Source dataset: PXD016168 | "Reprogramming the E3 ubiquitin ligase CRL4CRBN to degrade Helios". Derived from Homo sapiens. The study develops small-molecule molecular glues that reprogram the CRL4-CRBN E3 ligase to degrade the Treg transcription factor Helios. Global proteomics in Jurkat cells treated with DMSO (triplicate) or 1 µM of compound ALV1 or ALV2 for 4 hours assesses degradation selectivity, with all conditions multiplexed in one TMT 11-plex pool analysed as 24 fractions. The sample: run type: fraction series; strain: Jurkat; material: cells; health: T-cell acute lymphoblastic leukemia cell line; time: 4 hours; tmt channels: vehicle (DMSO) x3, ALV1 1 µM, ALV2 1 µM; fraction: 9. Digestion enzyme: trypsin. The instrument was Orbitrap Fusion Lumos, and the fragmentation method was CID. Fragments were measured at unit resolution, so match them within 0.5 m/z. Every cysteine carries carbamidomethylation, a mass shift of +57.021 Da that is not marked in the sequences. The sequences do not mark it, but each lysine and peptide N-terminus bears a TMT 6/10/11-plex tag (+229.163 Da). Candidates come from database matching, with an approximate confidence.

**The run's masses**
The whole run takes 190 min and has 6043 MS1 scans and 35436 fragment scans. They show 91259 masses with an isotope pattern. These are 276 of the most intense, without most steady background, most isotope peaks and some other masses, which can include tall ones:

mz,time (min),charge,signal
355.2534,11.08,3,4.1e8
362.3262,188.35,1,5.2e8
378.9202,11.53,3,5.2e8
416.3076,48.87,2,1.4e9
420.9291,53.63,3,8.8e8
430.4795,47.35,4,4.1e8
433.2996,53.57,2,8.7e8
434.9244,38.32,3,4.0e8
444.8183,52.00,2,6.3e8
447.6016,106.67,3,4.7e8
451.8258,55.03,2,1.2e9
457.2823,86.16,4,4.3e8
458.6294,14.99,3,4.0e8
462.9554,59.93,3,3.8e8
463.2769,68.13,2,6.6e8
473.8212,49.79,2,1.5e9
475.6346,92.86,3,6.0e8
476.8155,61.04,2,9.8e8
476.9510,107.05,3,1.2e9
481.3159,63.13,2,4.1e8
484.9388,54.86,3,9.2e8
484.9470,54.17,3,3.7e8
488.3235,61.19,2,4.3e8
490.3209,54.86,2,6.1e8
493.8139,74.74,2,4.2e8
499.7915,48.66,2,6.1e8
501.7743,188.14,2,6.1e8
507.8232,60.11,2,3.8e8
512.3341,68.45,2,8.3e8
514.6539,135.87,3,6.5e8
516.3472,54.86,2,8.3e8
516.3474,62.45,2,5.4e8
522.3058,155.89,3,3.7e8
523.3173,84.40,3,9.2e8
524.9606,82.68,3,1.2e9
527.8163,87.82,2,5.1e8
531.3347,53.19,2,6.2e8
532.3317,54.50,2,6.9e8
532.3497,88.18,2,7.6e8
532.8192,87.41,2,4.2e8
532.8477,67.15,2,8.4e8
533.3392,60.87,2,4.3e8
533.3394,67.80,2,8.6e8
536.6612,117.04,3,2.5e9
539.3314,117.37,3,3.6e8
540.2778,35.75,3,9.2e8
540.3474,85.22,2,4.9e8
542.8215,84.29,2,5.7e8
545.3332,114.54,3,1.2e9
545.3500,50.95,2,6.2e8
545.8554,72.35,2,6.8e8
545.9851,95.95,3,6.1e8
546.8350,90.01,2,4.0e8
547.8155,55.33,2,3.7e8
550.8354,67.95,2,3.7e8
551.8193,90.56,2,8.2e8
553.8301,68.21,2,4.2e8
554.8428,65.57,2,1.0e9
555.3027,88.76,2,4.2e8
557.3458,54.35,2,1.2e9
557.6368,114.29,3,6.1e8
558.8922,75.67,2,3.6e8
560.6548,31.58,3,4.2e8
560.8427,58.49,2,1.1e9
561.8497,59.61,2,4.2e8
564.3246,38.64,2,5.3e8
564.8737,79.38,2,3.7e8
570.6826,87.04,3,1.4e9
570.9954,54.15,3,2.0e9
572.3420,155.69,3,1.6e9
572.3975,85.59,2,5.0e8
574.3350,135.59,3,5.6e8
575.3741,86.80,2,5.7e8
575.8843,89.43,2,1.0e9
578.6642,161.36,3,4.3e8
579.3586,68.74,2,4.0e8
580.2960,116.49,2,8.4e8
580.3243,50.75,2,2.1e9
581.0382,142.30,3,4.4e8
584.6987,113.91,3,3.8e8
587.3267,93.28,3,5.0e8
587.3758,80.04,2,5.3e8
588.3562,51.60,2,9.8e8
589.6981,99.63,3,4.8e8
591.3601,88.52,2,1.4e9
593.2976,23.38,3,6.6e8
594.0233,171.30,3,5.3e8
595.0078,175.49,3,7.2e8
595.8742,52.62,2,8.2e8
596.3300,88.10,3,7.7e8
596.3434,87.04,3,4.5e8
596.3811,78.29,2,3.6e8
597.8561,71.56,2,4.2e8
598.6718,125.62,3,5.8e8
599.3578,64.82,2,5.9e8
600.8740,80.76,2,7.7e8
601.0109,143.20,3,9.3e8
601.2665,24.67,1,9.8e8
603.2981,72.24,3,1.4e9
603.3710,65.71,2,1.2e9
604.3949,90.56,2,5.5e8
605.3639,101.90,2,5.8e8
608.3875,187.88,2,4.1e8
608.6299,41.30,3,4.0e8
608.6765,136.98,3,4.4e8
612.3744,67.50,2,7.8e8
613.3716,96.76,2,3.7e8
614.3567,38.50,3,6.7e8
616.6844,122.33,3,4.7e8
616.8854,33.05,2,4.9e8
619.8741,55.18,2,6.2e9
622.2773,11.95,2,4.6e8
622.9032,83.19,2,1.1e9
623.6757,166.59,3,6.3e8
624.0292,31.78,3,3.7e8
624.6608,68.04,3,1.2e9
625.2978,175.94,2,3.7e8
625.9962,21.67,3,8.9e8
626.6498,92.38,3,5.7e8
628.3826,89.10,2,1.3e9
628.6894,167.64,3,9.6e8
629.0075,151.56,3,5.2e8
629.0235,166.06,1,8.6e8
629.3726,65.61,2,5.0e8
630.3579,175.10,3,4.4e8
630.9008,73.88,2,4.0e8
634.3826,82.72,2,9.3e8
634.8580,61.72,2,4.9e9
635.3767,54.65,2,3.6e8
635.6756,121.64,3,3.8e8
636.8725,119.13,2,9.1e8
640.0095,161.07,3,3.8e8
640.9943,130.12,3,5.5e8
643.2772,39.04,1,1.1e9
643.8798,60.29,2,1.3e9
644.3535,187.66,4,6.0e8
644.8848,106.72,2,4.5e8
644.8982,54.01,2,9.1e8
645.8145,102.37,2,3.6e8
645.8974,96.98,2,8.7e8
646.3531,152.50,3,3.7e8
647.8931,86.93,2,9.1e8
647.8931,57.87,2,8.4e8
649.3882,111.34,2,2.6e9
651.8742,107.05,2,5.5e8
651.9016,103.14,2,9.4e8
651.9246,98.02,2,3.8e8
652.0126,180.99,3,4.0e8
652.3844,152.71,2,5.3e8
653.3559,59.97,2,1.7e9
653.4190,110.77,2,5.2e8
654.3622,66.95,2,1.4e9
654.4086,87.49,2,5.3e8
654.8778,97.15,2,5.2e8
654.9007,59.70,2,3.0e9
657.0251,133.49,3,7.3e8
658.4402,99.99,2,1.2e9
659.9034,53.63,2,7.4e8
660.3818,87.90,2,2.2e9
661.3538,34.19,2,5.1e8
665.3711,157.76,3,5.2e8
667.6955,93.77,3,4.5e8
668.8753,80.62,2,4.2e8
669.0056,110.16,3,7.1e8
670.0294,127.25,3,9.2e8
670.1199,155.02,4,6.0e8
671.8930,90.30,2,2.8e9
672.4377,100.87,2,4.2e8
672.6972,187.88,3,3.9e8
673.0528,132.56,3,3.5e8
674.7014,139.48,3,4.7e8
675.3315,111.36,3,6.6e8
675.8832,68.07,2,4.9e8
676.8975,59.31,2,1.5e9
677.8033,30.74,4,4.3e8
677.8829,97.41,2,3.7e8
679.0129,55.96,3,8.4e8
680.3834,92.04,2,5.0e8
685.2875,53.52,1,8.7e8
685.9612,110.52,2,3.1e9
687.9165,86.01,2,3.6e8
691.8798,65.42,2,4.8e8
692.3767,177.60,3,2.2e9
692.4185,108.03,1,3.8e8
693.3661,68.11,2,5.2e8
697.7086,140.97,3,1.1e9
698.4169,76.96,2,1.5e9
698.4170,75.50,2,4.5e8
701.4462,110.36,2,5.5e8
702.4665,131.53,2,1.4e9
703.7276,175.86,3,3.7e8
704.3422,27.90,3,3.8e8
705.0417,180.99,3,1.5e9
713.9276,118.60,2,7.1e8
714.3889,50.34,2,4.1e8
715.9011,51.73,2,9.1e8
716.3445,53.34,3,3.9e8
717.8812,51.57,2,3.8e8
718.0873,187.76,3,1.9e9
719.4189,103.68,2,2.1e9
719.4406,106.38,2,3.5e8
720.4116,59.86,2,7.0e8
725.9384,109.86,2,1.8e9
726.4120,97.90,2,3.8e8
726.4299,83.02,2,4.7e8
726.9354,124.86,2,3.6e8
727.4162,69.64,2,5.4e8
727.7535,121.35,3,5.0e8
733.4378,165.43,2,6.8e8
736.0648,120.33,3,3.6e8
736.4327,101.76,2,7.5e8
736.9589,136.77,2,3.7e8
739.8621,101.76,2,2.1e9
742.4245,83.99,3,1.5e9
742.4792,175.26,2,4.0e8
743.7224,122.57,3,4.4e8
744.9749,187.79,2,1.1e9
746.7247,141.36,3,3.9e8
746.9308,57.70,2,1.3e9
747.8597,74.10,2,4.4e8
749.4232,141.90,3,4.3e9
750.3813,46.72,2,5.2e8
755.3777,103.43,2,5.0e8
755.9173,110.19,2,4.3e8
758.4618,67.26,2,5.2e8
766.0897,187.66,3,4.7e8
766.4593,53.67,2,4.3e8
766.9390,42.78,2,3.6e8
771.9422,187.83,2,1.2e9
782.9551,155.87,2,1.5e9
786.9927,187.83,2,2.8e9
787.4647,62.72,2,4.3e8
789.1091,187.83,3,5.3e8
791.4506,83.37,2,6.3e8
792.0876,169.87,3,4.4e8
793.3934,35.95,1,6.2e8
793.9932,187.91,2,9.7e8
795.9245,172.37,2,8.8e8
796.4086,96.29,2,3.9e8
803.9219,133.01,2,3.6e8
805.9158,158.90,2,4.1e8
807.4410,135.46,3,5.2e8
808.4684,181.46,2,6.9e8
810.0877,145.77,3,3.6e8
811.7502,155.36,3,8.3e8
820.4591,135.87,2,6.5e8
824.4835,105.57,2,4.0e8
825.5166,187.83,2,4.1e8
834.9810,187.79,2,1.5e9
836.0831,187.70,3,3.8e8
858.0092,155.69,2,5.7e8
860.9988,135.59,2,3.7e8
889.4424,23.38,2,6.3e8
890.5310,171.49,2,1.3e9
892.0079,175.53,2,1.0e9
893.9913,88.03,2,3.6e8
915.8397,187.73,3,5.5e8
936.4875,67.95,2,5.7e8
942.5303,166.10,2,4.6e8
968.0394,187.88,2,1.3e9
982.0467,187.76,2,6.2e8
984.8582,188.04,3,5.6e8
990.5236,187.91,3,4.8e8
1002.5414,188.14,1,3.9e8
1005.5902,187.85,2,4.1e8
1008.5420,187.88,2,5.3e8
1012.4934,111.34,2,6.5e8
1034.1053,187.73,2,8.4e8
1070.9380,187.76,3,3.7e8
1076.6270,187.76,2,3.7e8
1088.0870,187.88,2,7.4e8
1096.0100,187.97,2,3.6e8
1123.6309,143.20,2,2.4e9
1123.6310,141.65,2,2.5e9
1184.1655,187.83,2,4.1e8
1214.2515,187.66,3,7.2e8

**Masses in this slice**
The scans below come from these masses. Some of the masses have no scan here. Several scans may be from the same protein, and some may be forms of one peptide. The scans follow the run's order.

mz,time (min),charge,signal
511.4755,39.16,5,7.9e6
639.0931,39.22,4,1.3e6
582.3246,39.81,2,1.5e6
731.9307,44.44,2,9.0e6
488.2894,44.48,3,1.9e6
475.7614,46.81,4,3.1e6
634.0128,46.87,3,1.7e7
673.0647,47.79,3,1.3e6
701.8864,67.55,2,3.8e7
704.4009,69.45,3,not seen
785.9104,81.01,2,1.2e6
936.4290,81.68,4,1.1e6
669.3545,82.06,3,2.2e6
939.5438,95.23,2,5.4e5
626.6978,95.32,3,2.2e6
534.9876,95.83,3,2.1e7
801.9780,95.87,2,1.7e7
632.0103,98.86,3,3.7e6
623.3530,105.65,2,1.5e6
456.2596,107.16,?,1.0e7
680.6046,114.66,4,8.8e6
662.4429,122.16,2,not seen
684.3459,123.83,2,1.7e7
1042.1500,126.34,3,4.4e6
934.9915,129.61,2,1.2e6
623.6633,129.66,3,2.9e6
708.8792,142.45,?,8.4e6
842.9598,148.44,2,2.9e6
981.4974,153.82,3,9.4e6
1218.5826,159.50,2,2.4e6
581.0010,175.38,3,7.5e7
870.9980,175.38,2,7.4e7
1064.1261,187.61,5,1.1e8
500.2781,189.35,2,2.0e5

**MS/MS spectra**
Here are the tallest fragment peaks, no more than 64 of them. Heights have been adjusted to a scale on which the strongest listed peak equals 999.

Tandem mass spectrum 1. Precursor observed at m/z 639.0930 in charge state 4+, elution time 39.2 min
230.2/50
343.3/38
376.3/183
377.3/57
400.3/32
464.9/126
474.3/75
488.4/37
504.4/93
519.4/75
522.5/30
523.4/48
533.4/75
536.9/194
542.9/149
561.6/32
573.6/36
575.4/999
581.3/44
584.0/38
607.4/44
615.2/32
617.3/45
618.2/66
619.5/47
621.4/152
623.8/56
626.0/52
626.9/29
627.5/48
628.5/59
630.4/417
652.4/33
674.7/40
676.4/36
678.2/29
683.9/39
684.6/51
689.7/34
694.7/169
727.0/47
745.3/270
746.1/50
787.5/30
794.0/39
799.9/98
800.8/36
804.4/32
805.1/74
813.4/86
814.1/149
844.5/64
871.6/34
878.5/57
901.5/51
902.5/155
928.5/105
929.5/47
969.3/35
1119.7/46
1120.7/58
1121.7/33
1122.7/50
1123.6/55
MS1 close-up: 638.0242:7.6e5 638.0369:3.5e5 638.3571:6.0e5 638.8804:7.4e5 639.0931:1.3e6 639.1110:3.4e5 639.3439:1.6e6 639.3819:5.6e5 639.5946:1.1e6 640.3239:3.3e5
Ion assignments:
y1: 376.3
y1+i: 377.3
b6^2: 464.9
b2: 488.4
y2: 504.4
y12^3: 542.9
b3: 575.4
b4: 676.4
y10^2: 694.7
y11^2: 745.3
b5: 813.4
b6: 928.5
b6+i: 929.5
Rank 1: EESTHDHTIERPAFGIQK (prob. 99%)
From: RNA-binding protein 6 (RBM6, P78332)

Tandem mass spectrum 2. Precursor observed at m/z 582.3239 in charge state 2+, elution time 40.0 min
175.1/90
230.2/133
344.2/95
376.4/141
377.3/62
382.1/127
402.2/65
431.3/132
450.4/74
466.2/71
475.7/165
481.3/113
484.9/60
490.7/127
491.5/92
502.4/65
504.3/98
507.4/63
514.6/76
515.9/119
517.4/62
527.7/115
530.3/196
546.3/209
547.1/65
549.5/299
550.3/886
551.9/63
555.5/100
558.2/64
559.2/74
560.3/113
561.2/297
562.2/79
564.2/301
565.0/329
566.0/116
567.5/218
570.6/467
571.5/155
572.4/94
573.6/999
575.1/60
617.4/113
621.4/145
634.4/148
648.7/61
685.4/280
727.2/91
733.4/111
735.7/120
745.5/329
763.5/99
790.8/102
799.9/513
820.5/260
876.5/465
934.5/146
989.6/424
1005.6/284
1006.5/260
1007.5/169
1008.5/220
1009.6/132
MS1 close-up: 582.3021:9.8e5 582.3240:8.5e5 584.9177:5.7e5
Ion assignments:
y1: 175.1
b1: 344.2
y3-NH3: 402.2
b2: 431.3
a3: 502.4
b3: 530.3
precursor-H2O^2: 573.6
b4: 617.4
y5: 634.4
y6: 733.4
b5: 745.5
y7: 820.5
b6: 876.5
b7: 989.6
Rank 1: NSVSQMLR (prob. 99%)
From: DNA-directed RNA polymerase I subunit RPA2 (POLR1B, Q9H9Y6)

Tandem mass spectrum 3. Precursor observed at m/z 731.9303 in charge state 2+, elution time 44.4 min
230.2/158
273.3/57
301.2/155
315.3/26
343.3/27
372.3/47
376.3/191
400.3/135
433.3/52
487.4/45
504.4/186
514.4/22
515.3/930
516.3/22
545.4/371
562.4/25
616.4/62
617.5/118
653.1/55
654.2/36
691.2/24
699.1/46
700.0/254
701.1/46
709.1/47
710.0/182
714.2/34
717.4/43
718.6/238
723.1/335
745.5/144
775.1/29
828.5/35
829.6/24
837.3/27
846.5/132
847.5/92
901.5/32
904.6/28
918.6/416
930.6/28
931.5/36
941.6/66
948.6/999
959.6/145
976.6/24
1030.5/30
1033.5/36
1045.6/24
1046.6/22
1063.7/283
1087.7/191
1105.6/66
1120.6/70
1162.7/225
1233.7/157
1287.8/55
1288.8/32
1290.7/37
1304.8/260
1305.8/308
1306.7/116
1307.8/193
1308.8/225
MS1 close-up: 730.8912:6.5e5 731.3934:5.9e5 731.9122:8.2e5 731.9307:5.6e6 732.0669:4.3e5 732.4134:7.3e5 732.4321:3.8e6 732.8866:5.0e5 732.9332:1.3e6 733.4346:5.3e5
Ion assignments:
a1: 273.3
b1: 301.2
a2: 372.3
y1: 376.3
b2: 400.3
y2: 504.4
b3: 515.3
b3+i: 516.3
b4: 616.4
y3: 617.5
a5: 717.4
y4: 718.6
precursor-H2O^2: 723.1
b5: 745.5
b6-H2O: 828.5
b6: 846.5
y5: 847.5
y6-H2O: 930.6
b7-H2O: 941.6
y6: 948.6
b7: 959.6
y7-H2O: 1045.6
y7: 1063.7
b8: 1087.7
y8: 1162.7
Rank 1: AVDTETLQK (prob. 99%)
From: Probable ATP-dependent RNA helicase DDX60 (DDX60, Q8IY21)

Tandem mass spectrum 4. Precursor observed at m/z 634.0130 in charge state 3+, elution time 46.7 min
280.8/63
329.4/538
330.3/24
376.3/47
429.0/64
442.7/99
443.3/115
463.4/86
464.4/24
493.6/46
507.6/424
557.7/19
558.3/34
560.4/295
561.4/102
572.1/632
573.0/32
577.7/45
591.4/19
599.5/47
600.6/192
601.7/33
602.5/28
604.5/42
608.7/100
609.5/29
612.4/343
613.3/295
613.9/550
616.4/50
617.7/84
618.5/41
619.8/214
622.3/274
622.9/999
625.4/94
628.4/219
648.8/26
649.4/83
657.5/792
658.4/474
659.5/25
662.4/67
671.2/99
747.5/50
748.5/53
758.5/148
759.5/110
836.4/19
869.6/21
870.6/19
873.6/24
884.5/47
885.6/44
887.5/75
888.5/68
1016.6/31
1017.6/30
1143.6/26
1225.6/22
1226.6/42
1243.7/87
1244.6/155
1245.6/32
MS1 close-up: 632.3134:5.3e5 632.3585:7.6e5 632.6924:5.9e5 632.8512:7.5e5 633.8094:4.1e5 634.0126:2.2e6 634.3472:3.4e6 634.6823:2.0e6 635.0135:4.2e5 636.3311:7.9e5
Ion assignments:
y3^2: 280.8
y4^2: 329.4
y1: 376.3
b5^2: 442.7
y2: 463.4
y2+i: 464.4
b6^2: 507.6
y3: 560.4
y3+i: 561.4
b7^2: 572.1
b3: 618.5
b8^2: 622.3
precursor-H2O^3: 628.4
y4: 657.5
b9^2: 671.2
b4: 747.5
y5: 758.5
b5: 884.5
y6: 887.5
y7: 1016.6
b8-H2O: 1225.6
b8-NH3: 1226.6
b8: 1243.7
Rank 1: FLQEHEETPPSK (prob. 99%)
From: CDAN1-interacting nuclease 1 (CDIN1, Q9Y2V0)

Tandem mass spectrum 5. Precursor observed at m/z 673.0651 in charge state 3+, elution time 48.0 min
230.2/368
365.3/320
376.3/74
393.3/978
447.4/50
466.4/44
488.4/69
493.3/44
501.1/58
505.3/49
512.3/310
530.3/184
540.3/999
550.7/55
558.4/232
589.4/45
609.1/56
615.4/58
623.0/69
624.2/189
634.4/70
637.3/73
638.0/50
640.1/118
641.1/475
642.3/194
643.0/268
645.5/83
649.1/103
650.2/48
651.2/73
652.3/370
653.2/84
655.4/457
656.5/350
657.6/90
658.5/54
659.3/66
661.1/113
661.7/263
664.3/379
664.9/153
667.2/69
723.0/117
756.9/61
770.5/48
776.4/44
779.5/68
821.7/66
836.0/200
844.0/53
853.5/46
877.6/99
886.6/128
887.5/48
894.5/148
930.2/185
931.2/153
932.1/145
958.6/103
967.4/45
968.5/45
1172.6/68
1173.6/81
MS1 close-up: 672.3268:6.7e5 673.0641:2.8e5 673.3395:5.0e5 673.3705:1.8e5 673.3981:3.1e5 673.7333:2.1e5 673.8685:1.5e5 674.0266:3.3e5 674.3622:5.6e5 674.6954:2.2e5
Ion assignments:
y1: 376.3
y2-NH3: 488.4
y2: 505.3
b5^2: 530.3
b3: 589.4
y3: 634.4
b7^2: 643.0
precursor-H2O^3: 667.2
b9^2: 756.9
y9^2: 779.5
b10^2: 821.7
y10^2: 844.0
y6: 958.6
Rank 1: TEELKPQVEEK (prob. 90%)
From: Ras GTPase-activating protein-binding protein 2 (G3BP2, Q9UN86)

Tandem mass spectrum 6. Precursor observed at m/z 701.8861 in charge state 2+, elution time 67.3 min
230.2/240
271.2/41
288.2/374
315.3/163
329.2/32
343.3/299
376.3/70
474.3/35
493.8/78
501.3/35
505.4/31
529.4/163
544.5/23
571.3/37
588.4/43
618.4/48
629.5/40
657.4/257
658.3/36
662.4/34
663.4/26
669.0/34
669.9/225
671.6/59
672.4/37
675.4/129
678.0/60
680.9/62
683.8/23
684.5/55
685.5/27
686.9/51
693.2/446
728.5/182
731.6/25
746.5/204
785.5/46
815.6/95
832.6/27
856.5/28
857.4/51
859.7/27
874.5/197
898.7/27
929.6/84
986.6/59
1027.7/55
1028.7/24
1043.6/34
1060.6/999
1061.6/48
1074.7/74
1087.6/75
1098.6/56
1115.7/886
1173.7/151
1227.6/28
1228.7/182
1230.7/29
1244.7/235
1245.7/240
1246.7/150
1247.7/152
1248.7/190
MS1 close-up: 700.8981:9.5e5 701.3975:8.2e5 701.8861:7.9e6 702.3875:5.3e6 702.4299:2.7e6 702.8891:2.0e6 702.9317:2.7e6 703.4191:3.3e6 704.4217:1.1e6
Ion assignments:
y2-NH3: 271.2
y2: 288.2
a1: 315.3
b1: 343.3
y4: 474.3
a2: 501.3
b2: 529.4
y5-NH3: 571.3
y5: 588.4
a3: 629.5
b3: 657.4
y6: 675.4
precursor-H2O^2: 693.2
b4: 728.5
y7: 746.5
b5: 815.6
y8-H2O: 856.5
y8-NH3: 857.4
y8: 874.5
b6: 929.6
b7: 986.6
y9-NH3: 1043.6
y9: 1060.6
y9+i: 1061.6
a8: 1087.6
b8-NH3: 1098.6
b8: 1115.7
b9: 1228.7
Rank 1: IWQASNGELR (prob. 99%)
From: Proteasomal ATPase-associated factor 1 (PAAF1, Q9BRP4)

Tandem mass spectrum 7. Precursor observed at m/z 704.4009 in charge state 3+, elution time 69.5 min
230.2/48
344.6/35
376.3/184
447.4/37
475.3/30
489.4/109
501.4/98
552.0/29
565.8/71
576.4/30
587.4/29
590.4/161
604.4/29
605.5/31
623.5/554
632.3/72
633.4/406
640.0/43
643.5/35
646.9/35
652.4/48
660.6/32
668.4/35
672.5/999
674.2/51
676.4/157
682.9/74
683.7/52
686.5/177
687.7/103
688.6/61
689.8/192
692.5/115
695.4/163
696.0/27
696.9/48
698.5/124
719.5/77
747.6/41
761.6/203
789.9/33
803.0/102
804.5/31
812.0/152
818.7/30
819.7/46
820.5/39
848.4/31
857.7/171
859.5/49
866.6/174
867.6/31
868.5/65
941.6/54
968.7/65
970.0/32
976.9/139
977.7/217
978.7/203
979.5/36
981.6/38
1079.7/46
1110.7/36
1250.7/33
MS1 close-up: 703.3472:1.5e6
Ion assignments:
y1: 376.3
y2: 489.4
b5^2: 501.4
b6^2: 565.8
b1: 587.4
y3: 590.4
b7^2: 623.5
b8^2: 696.9
precursor-H2O^3: 698.5
y4: 719.5
b9^2: 761.6
b10-H2O^2: 803.0
b10^2: 812.0
b11-H2O^2: 859.5
y5: 866.6
y5+i: 867.6
b11^2: 868.5
y6: 981.6
y7: 1110.7
Rank 1: KTPSEEDFETIK (prob. 99%)
From: Microtubule-associated serine/threonine-protein kinase 2 (MAST2, Q6P0Q8)

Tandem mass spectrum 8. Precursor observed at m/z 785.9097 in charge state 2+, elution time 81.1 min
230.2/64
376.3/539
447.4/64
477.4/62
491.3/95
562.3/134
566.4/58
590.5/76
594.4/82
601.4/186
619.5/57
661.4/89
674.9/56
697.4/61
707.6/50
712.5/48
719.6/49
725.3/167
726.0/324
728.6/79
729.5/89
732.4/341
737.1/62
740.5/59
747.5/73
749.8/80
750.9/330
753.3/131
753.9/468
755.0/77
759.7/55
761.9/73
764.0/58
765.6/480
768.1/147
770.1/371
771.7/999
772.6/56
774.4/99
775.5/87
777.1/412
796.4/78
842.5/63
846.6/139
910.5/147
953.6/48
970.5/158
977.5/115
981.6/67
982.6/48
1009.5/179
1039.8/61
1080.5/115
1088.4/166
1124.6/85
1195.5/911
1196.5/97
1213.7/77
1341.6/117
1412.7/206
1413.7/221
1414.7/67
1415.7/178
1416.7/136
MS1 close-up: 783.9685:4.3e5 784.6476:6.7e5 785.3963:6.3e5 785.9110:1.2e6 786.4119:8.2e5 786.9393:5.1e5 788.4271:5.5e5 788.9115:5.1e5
Ion assignments:
y1: 376.3
b2: 447.4
y2: 491.3
y3: 562.3
a3: 566.4
b3: 594.4
y4: 661.4
a4: 697.4
b4: 725.3
y5: 775.5
precursor-H2O^2: 777.1
b5: 796.4
y6: 846.6
b6: 910.5
y7: 977.5
b7: 1009.5
b8: 1080.5
y8: 1124.6
b9: 1195.5
b9+i: 1196.5
Rank 1: GCFMANVADK (prob. 99%)
From: D-glucuronyl C5-epimerase (GLCE, O94923)

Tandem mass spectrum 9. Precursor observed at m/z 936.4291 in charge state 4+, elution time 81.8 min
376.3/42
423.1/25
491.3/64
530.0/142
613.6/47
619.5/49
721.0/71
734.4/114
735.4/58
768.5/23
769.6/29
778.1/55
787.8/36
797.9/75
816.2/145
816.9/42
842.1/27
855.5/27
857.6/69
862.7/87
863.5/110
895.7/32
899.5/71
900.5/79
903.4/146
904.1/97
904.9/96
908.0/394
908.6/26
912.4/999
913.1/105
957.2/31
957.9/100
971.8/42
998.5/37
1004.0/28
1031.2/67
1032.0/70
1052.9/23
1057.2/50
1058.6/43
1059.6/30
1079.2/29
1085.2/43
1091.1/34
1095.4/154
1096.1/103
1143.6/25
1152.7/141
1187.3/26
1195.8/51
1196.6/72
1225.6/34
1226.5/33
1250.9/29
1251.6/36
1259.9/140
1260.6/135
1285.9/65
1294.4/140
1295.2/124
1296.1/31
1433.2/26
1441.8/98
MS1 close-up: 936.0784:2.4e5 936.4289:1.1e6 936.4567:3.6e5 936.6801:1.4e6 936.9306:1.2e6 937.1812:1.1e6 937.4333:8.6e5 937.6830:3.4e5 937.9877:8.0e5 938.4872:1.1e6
Ion assignments:
y1: 376.3
y2: 491.3
y7^2: 530.0
y3: 619.5
y10^2: 721.0
y4: 734.4
y4+i: 735.4
b13^2: 816.2
y12^2: 842.1
y5: 862.7
precursor-H3PO4^4: 912.4
b16^2 or y24-H3PO4^3: 957.9
b17^2: 1031.2
y16^2: 1057.2
y7: 1058.6
y7+i: 1059.6
b18^2: 1095.4
b20^2: 1195.8
y8: 1225.6
b21^2: 1259.9
b10-NH3: 1260.6
b22-H3PO4^2: 1294.4
Rank 1: EGETQGVAFEHESPADFQNSQS[+79.9663]PVQDQDK (prob. 90%); else EGETQGVAFEHESPADFQNS[+79.9663]QSPVQDQDK (prob. 5%)
The doubt is over which residue is modified.
From: RNA-binding protein 6 (RBM6, P78332)

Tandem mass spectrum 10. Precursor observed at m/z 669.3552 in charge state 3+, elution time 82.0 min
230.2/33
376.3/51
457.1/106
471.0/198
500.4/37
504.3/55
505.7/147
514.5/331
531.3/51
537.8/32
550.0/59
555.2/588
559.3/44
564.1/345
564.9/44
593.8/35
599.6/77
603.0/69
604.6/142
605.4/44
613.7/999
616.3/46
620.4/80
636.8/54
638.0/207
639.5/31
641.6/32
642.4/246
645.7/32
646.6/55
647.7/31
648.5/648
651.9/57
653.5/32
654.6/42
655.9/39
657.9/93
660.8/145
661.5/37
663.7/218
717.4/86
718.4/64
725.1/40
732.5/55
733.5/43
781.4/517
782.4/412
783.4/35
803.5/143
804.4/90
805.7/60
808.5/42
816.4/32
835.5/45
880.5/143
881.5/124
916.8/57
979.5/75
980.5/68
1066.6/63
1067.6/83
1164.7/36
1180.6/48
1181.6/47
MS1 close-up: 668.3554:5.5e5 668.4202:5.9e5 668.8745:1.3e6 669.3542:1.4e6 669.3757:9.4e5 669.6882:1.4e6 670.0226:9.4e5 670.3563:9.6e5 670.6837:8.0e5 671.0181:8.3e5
Ion assignments:
b7^2: 471.0
b8^2: 514.5
b9^2: 564.1
b10-H2O^2 or b4: 604.6
b10^2: 613.7
y12^2: 638.0
precursor-H2O^3: 663.7
b5: 732.5
y7: 781.4
b6: 803.5
b6+i: 804.4
y8: 880.5
y9: 979.5
y10: 1066.6
Rank 1: GVAFQAHSVVPGSFM[+15.9949]AR (prob. 99%)
From: GAS2-like protein 1 (GAS2L1, Q99501)

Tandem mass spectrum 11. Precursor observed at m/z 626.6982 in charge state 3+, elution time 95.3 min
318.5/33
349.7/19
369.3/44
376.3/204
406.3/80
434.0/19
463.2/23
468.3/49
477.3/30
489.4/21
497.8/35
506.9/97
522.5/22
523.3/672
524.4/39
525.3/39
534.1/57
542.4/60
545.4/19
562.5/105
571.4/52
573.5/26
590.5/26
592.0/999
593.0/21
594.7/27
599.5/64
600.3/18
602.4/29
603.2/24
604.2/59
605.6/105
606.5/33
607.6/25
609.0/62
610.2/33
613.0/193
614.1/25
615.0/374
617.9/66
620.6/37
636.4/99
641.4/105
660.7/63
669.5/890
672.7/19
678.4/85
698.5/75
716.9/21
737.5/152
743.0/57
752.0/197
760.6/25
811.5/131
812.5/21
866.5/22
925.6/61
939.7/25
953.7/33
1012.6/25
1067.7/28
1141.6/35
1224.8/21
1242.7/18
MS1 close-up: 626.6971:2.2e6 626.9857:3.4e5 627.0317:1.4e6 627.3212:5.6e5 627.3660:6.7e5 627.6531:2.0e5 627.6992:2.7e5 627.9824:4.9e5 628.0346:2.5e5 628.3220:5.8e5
Ion assignments:
y4^2: 369.3
y1: 376.3
b7^2: 406.3
y6^2: 477.3
b9-H2O^2: 497.8
b9^2: 506.9
y2: 523.3
b4: 542.4
b10-H2O^2: 562.5
b10^2: 571.4
b11-H2O^2: 613.0
y3: 636.4
b5: 641.4
b12^2: 678.4
b6: 698.5
y4: 737.5
b13^2: 752.0
b7: 811.5
b7+i: 812.5
y5: 866.5
b8: 925.6
y6: 953.7
b9: 1012.6
y7: 1067.7
b10: 1141.6
b11: 1242.7
Rank 1: AAAVVGINSETIM[+15.9949]K (prob. 99%)
From: Bifunctional methylenetetrahydrofolate dehydrogenase/cyclohydrolase, mitochondrial (MTHFD2, P13995)

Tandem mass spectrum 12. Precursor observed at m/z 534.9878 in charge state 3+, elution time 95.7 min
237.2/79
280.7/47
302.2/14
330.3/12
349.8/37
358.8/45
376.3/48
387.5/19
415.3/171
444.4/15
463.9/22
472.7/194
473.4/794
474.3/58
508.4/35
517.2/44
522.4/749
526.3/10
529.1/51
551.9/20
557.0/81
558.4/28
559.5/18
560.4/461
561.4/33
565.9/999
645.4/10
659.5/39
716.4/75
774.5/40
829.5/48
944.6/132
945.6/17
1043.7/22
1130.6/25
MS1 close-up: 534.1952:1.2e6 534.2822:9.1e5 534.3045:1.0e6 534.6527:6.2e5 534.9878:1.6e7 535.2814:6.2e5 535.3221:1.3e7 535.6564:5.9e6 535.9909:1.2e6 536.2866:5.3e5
Ion assignments:
y2^2: 237.2
y3^2: 280.7
b5-H2O^2: 349.8
b5^2: 358.8
y1: 376.3
b6^2: 415.3
b7-H2O^2: 463.9
b7^2: 472.7
y2: 473.4
y2+i: 474.3
b8^2: 522.4
precursor-H2O^3: 529.1
b9-H2O^2: 557.0
b3: 558.4
y3: 560.4
y3+i: 561.4
b9^2: 565.9
b4: 645.4
y4: 659.5
b5: 716.4
y5: 774.5
b6: 829.5
b7: 944.6
b7+i: 945.6
b8: 1043.7
b9: 1130.6
Rank 1: SLQSALDVSPK (prob. 99%)
From: Serine/threonine-protein kinase VRK3 (VRK3, Q8IV63)

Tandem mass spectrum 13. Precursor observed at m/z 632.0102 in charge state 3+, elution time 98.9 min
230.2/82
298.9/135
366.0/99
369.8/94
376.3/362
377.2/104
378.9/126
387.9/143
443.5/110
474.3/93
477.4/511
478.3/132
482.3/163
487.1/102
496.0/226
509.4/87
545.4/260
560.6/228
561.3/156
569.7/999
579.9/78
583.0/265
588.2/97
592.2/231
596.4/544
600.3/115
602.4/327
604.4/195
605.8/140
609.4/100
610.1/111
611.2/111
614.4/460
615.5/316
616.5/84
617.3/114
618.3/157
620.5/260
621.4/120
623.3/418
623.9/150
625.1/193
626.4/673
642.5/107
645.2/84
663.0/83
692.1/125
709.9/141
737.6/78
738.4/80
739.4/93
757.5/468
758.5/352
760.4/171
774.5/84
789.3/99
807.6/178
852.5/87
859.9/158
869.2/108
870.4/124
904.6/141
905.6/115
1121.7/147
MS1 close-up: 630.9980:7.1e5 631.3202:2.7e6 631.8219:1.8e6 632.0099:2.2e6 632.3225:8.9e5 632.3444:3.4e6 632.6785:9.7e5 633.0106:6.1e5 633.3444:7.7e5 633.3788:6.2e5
Ion assignments:
y1: 376.3
y1+i: 377.2
y4^2: 387.9
y2: 477.4
y2+i: 478.3
y6^2: 496.0
y7^2: 569.7
y3: 614.4
precursor-H2O^3: 626.4
b4: 642.5
b5-H2O: 739.4
b5: 757.5
b11^2: 760.4
y4: 774.5
b6: 904.6
Rank 1: VLSLN[+0.9840]FSECHTK (prob. 95%)
From: Ras GTPase-activating protein-binding protein 2 (G3BP2, Q9UN86)

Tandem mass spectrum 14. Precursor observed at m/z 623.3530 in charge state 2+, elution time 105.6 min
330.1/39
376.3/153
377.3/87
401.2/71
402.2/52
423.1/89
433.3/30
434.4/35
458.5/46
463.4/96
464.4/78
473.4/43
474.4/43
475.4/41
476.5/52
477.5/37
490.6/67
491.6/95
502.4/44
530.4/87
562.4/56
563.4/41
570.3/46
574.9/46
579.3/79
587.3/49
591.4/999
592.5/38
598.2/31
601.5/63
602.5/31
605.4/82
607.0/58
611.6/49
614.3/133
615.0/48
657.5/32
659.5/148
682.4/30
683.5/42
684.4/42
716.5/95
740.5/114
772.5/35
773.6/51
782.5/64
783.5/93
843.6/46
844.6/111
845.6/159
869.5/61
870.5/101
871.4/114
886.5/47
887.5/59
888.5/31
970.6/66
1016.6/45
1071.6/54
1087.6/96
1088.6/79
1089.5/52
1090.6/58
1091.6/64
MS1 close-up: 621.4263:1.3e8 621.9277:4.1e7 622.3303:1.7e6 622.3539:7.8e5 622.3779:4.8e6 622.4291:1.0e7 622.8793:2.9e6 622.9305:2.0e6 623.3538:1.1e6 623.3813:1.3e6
Ion assignments:
a3: 502.4
b3: 530.4
y5-H2O: 601.5
y5-H2O+i: 602.5
precursor-H2O^2: 614.3
y6: 716.5
b5: 740.5
b6: 871.4
b7: 970.6
b8: 1071.6
Rank 1: GGWPIMVTR (prob. 80%); else EDLEPGK (prob. 5%)
Different peptides fit this precursor.
From: D-glucuronyl C5-epimerase (GLCE, O94923), if the peptide is right

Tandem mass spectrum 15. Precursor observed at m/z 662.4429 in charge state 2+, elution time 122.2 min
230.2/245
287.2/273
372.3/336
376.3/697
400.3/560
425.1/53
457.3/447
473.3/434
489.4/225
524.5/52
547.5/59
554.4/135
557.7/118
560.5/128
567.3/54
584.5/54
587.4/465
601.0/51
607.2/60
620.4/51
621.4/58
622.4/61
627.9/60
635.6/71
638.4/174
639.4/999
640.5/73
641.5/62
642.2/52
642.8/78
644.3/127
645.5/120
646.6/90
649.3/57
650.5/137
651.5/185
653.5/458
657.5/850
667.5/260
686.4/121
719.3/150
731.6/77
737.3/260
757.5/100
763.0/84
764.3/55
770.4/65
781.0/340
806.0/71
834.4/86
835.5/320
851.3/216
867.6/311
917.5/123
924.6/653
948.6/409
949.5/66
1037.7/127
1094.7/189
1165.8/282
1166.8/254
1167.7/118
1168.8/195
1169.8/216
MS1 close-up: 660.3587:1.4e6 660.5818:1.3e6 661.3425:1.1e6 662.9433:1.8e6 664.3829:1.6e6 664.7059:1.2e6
Ion assignments:
b1: 287.2
a2: 372.3
y1: 376.3
b2: 400.3
b3: 457.3
y2: 489.4
b4: 554.4
y3: 560.5
precursor-H2O^2: 653.5
y4: 657.5
b5: 667.5
y5: 770.4
b7: 835.5
y6: 867.6
y7: 924.6
b8: 948.6
b8+i: 949.5
y8: 1037.7
Rank 1: GIGPIPAIK (prob. 99%)
From: Acetyl-CoA acetyltransferase, cytosolic (ACAT2, Q9BWD1)

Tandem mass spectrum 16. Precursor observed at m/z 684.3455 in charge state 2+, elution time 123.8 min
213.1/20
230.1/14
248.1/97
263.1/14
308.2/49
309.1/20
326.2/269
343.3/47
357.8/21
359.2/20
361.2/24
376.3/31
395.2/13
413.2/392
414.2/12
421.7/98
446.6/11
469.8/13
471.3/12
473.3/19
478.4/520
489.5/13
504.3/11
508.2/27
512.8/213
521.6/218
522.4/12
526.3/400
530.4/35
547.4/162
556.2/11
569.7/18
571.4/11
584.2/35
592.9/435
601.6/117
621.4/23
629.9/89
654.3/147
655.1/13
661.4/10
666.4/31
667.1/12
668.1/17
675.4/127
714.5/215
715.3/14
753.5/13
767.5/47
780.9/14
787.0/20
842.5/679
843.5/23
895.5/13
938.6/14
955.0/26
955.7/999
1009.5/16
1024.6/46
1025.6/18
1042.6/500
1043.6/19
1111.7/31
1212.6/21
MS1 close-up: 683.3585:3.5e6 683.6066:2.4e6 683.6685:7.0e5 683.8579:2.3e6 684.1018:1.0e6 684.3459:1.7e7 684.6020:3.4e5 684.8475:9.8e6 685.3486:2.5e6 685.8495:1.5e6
Ion assignments:
y2-H2O: 308.2
y2: 326.2
b1: 359.2
y3: 413.2
y3+i: 414.2
y4-H2O: 508.2
y4: 526.3
y5: 654.3
precursor-H2O^2: 675.4
b4: 714.5
b4+i: 715.3
y6: 767.5
b5: 842.5
b5+i: 843.5
b6: 955.7
b7-H2O: 1024.6
b7: 1042.6
b7+i: 1043.6
Rank 1: ENQLQLSCF (prob. 99%)
From: Ubiquitin carboxyl-terminal hydrolase 14 (USP14, P54578)

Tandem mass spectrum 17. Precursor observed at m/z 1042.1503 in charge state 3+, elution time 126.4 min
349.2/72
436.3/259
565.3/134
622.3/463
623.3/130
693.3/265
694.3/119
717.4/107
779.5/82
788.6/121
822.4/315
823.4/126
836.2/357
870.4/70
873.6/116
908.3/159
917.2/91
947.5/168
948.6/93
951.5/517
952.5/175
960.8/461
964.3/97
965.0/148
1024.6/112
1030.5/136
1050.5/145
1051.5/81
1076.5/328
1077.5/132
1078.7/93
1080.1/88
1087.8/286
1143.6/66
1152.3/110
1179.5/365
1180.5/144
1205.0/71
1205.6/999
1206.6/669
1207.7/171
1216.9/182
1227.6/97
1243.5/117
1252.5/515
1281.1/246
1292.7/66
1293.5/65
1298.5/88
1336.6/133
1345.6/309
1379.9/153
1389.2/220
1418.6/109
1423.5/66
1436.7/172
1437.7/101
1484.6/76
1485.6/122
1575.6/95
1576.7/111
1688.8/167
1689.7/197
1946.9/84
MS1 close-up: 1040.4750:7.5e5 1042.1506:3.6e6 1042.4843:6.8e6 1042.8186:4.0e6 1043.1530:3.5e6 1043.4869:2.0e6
Ion assignments:
y3: 349.2
y4: 436.3
y5: 565.3
y6: 622.3
y6+i: 623.3
y7: 693.3
y7+i: 694.3
b4: 717.4
b12^2: 788.6
y8: 822.4
y8+i: 823.4
b13-H2O^2: 836.2
b14^2: 873.6
b15-H2O^2: 908.3
b15^2: 917.2
b6: 947.5
b6+i: 948.6
y9: 951.5
y9+i: 952.5
y19^2: 960.8
y10: 1050.5
y10+i: 1051.5
b7: 1076.5
b7+i: 1077.5
b18-H2O^2: 1078.7
b18^2: 1087.8
b19^2: 1152.3
y11: 1179.5
y11+i: 1180.5
b8: 1205.6
b8+i: 1206.6
b20^2: 1216.9
b21^2: 1252.5
b22^2: 1281.1
y12: 1292.7
y12+i: 1293.5
b23^2: 1345.6
b24-H2O^2: 1379.9
y14: 1436.7
y14+i: 1437.7
b12: 1575.6
b12+i: 1576.7
b13: 1688.8
Rank 1: QLDMTEEEPDGTLGSLEVEEAGESSSR (prob. 99%)
From: Microtubule organization protein AKNA (AKNA, Q7Z591)

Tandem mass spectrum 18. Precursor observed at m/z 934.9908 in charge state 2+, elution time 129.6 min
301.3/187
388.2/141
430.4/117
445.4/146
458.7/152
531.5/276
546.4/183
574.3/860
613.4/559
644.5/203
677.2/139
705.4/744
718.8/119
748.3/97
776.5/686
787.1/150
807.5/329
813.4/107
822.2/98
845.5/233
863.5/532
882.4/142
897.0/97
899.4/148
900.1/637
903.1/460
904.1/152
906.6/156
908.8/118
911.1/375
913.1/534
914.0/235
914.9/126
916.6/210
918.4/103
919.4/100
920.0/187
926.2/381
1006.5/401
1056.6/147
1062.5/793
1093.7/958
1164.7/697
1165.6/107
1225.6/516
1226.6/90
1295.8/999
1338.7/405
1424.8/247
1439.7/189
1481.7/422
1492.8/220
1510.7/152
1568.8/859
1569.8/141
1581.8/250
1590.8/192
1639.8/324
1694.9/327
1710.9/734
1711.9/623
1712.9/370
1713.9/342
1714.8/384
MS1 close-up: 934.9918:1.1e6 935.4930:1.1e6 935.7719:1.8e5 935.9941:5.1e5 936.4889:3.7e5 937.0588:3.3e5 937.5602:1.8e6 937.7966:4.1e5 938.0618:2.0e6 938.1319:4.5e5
Ion assignments:
b1: 301.3
b2: 388.2
y4: 430.4
b3: 445.4
y5: 531.5
a4: 546.4
b4: 574.3
y6: 644.5
b5: 705.4
a6: 748.3
b6: 776.5
y7: 807.5
b7-H2O: 845.5
b7: 863.5
precursor-H2O^2: 926.2
y9: 1006.5
b9: 1062.5
y10: 1093.7
y11: 1164.7
y11+i: 1165.6
b10: 1225.6
b10+i: 1226.6
y12: 1295.8
b11: 1338.7
y13: 1424.8
b12: 1439.7
y14: 1481.7
b13-H2O: 1492.8
b13: 1510.7
y15: 1568.8
y15+i: 1569.8
b14: 1581.8
b15: 1694.9
Rank 1: ASGEMASAQYITAALR (prob. 99%)
From: Ubiquitin carboxyl-terminal hydrolase 14 (USP14, P54578)

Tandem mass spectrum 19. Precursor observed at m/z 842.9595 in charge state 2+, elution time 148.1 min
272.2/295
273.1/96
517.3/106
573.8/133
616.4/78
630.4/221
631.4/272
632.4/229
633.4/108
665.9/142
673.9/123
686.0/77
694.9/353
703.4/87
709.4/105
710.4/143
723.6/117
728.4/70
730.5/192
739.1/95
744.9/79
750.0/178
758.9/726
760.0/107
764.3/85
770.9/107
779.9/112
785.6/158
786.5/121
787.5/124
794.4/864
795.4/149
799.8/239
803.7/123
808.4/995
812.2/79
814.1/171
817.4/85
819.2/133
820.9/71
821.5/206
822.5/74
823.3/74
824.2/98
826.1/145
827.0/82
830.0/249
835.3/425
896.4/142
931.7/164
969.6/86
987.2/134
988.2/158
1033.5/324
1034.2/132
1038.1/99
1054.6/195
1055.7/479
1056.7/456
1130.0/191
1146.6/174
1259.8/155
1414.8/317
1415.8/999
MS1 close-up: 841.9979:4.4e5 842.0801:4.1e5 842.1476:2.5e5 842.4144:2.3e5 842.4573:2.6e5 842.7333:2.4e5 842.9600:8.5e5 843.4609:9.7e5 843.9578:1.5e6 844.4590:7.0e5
Ion assignments: none made
Rank 1: unknown

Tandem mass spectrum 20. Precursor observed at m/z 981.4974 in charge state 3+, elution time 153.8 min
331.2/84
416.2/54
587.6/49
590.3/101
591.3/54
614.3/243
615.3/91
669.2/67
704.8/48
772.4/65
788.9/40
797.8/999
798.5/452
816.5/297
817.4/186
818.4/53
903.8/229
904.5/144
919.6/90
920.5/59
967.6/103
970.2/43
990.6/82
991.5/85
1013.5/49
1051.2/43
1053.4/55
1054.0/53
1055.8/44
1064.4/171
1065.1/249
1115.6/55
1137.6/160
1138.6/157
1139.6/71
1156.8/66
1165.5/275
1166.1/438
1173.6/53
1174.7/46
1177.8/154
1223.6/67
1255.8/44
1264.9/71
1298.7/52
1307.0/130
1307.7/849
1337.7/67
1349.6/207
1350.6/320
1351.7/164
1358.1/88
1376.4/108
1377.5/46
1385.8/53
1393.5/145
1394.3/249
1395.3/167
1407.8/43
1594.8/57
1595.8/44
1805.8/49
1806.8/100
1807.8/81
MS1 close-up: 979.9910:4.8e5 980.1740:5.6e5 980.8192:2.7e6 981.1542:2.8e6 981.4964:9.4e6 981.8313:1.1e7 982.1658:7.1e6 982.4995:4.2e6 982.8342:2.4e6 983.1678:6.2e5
Ion assignments:
b1: 331.2
y4: 416.2
y6: 590.3
b4: 614.3
b4+i: 615.3
b6: 772.4
y12^2: 797.8
y8-H2O: 798.5
y8: 816.5
y8+i: 817.4
y14^2: 903.8
b7: 919.6
b7+i: 920.5
b8: 990.6
b15^2: 1064.4
b9: 1137.6
y19^2: 1165.5
y9: 1173.6
y9+i: 1174.7
y22^2: 1307.0
b11: 1349.6
y11: 1407.8
y14: 1805.8
Rank 1: TPADTGFAFPDWAYKPESSPGSR (prob. 99%)
From: ETS domain-containing transcription factor ERF (ERF, P50548)

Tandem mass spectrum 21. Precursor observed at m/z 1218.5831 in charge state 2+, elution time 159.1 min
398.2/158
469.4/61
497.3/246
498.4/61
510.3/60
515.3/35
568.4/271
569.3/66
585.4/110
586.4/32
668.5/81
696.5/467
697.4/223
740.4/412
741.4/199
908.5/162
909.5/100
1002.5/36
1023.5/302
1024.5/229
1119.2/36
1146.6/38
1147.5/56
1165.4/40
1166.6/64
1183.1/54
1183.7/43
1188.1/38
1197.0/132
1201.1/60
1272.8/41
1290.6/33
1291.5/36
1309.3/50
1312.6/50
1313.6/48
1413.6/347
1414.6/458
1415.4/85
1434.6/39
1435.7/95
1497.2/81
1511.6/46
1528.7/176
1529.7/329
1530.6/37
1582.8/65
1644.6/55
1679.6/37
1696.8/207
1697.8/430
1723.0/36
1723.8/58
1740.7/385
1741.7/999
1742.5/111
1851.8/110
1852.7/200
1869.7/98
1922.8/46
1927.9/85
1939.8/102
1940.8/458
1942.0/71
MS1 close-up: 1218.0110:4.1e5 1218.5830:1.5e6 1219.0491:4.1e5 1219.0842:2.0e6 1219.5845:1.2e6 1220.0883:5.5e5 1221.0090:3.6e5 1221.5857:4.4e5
Ion assignments:
b2: 398.2
a3: 469.4
b3: 497.3
b3+i: 498.4
y4: 510.3
b4: 568.4
b4+i: 569.3
a5: 668.5
b5: 696.5
b5+i: 697.4
y6: 740.4
y6+i: 741.4
b7: 908.5
b7+i: 909.5
y8: 1002.5
b8: 1023.5
b8+i: 1024.5
y9-H2O: 1147.5
y9: 1165.4
y10: 1312.6
y10+i: 1313.6
y11: 1413.6
b11: 1434.6
y12-NH3: 1511.6
y12: 1528.7
b13: 1696.8
y14-NH3: 1723.8
y14: 1740.7
y15-NH3: 1851.8
y16-NH3: 1922.8
y16: 1939.8
Rank 1: PAVAQPDDTFYFDTEFTSR (prob. 99%)
From: Ribosomal protein S6 kinase alpha-1 (RPS6KA1, Q15418)

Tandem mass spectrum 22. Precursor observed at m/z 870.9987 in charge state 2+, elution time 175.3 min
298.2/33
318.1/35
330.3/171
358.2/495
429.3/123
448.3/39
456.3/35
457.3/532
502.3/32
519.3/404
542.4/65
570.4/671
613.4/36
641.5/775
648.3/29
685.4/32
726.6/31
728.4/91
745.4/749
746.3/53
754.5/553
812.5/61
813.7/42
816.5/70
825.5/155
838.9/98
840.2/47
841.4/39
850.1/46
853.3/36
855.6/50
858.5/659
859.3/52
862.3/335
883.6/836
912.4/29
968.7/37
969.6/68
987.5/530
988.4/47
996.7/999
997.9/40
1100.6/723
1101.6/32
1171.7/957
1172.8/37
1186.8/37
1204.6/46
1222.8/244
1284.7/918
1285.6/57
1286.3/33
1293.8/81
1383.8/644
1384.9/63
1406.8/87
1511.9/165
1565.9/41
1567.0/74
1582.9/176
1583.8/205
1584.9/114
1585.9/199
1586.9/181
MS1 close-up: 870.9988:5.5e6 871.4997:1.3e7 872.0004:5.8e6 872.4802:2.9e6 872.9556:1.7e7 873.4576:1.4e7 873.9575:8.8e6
Ion assignments:
y2-NH3: 318.1
a1: 330.3
b1: 358.2
a2: 429.3
y3: 448.3
b2: 457.3
y4-NH3: 502.3
y4: 519.3
a3: 542.4
b3: 570.4
a4: 613.4
b4: 641.5
y5: 648.3
a5: 726.6
y6-NH3: 728.4
y6: 745.4
y6+i: 746.3
b5: 754.5
a6: 855.6
y7: 858.5
y7+i: 859.3
precursor-H2O^2: 862.3
b6: 883.6
a7: 968.7
y8-H2O: 969.6
y8: 987.5
y8+i: 988.4
b7: 996.7
b7+i: 997.9
y9: 1100.6
y9+i: 1101.6
y10: 1171.7
y10+i: 1172.8
b9: 1222.8
y11: 1284.7
y11+i: 1285.6
b10: 1293.8
y12: 1383.8
y12+i: 1384.9
b11: 1406.8
b12: 1567.0
Rank 1: QVLALELPEALCR (prob. 99%)
From: Peptide deformylase, mitochondrial (PDF, Q9HBH1)

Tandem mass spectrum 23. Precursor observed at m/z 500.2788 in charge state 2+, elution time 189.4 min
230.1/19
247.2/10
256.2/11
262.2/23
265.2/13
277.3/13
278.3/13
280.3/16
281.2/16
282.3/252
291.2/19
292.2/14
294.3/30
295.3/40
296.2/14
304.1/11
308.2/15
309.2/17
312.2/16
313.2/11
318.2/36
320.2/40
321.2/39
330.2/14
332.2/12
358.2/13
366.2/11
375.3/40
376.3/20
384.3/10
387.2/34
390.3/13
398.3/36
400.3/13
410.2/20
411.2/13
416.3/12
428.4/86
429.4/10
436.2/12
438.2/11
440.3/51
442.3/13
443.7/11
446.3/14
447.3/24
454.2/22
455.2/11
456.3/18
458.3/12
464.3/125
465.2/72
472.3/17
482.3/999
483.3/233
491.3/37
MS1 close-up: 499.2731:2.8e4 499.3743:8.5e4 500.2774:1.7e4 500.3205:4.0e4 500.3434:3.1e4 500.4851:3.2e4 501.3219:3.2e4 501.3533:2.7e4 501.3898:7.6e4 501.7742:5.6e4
Ion assignments: none made
Rank 1: no peptide assigned

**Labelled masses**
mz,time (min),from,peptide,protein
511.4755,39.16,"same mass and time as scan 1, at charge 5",EESTHDHTIERPAFGIQK,RBM6
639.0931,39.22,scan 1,EESTHDHTIERPAFGIQK,RBM6
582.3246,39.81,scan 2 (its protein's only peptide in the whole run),NSVSQMLR,POLR1B (rests on one peptide)
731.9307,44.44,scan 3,AVDTETLQK,DDX60
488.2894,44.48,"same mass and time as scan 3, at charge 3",AVDTETLQK,DDX60
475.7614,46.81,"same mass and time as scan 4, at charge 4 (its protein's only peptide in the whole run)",FLQEHEETPPSK,CDIN1 (rests on one peptide)
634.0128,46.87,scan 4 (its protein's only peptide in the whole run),FLQEHEETPPSK,CDIN1 (rests on one peptide)
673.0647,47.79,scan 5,TEELKPQVEEK,G3BP2
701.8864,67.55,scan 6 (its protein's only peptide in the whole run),IWQASNGELR,PAAF1 (rests on one peptide)
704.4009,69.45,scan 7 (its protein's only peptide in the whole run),KTPSEEDFETIK,MAST2 (rests on one peptide)
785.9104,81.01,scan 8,GCFMANVADK,GLCE
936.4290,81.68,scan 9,EGETQGVAFEHESPADFQNSQS[+79.9663]PVQDQDK (site uncertain),RBM6
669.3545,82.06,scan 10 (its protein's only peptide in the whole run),GVAFQAHSVVPGSFM[+15.9949]AR,GAS2L1 (rests on one peptide)
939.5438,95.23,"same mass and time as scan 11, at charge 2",AAAVVGINSETIM[+15.9949]K,MTHFD2
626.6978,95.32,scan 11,AAAVVGINSETIM[+15.9949]K,MTHFD2
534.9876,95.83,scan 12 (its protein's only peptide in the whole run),SLQSALDVSPK,VRK3 (rests on one peptide)
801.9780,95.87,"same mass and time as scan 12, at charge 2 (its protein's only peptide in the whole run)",SLQSALDVSPK,VRK3 (rests on one peptide)
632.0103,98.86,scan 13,VLSLN[+0.9840]FSECHTK,G3BP2
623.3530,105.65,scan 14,GGWPIMVTR (uncertain),"GLCE, if the peptide is right"
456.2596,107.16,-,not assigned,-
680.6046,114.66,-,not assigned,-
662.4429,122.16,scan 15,GIGPIPAIK,ACAT2
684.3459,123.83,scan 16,ENQLQLSCF,USP14
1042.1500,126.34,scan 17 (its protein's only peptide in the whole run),QLDMTEEEPDGTLGSLEVEEAGESSSR,AKNA (rests on one peptide)
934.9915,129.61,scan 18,ASGEMASAQYITAALR,USP14
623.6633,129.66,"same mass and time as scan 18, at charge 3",ASGEMASAQYITAALR,USP14
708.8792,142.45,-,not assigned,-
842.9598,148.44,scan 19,not assigned,-
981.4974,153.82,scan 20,TPADTGFAFPDWAYKPESSPGSR,ERF
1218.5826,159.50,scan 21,PAVAQPDDTFYFDTEFTSR,RPS6KA1
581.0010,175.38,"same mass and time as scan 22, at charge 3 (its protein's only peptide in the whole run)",QVLALELPEALCR,PDF (rests on one peptide)
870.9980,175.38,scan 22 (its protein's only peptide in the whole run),QVLALELPEALCR,PDF (rests on one peptide)
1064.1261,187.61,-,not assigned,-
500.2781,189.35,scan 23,not assigned,-

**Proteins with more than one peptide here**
- Scans 1 and 9: 2 peptides of RNA-binding protein 6 (RBM6, P78332). These scans cover residues 314-331 and 341-369 of its 1123 residues.
- Scans 5 and 13: 2 peptides of Ras GTPase-activating protein-binding protein 2 (G3BP2, Q9UN86). These scans cover residues 65-76 and 206-216 of its 482 residues.
- Scans 16 and 18: 2 peptides of Ubiquitin carboxyl-terminal hydrolase 14 (USP14, P54578). These scans cover residues 142-157 and 270-278 of its 494 residues.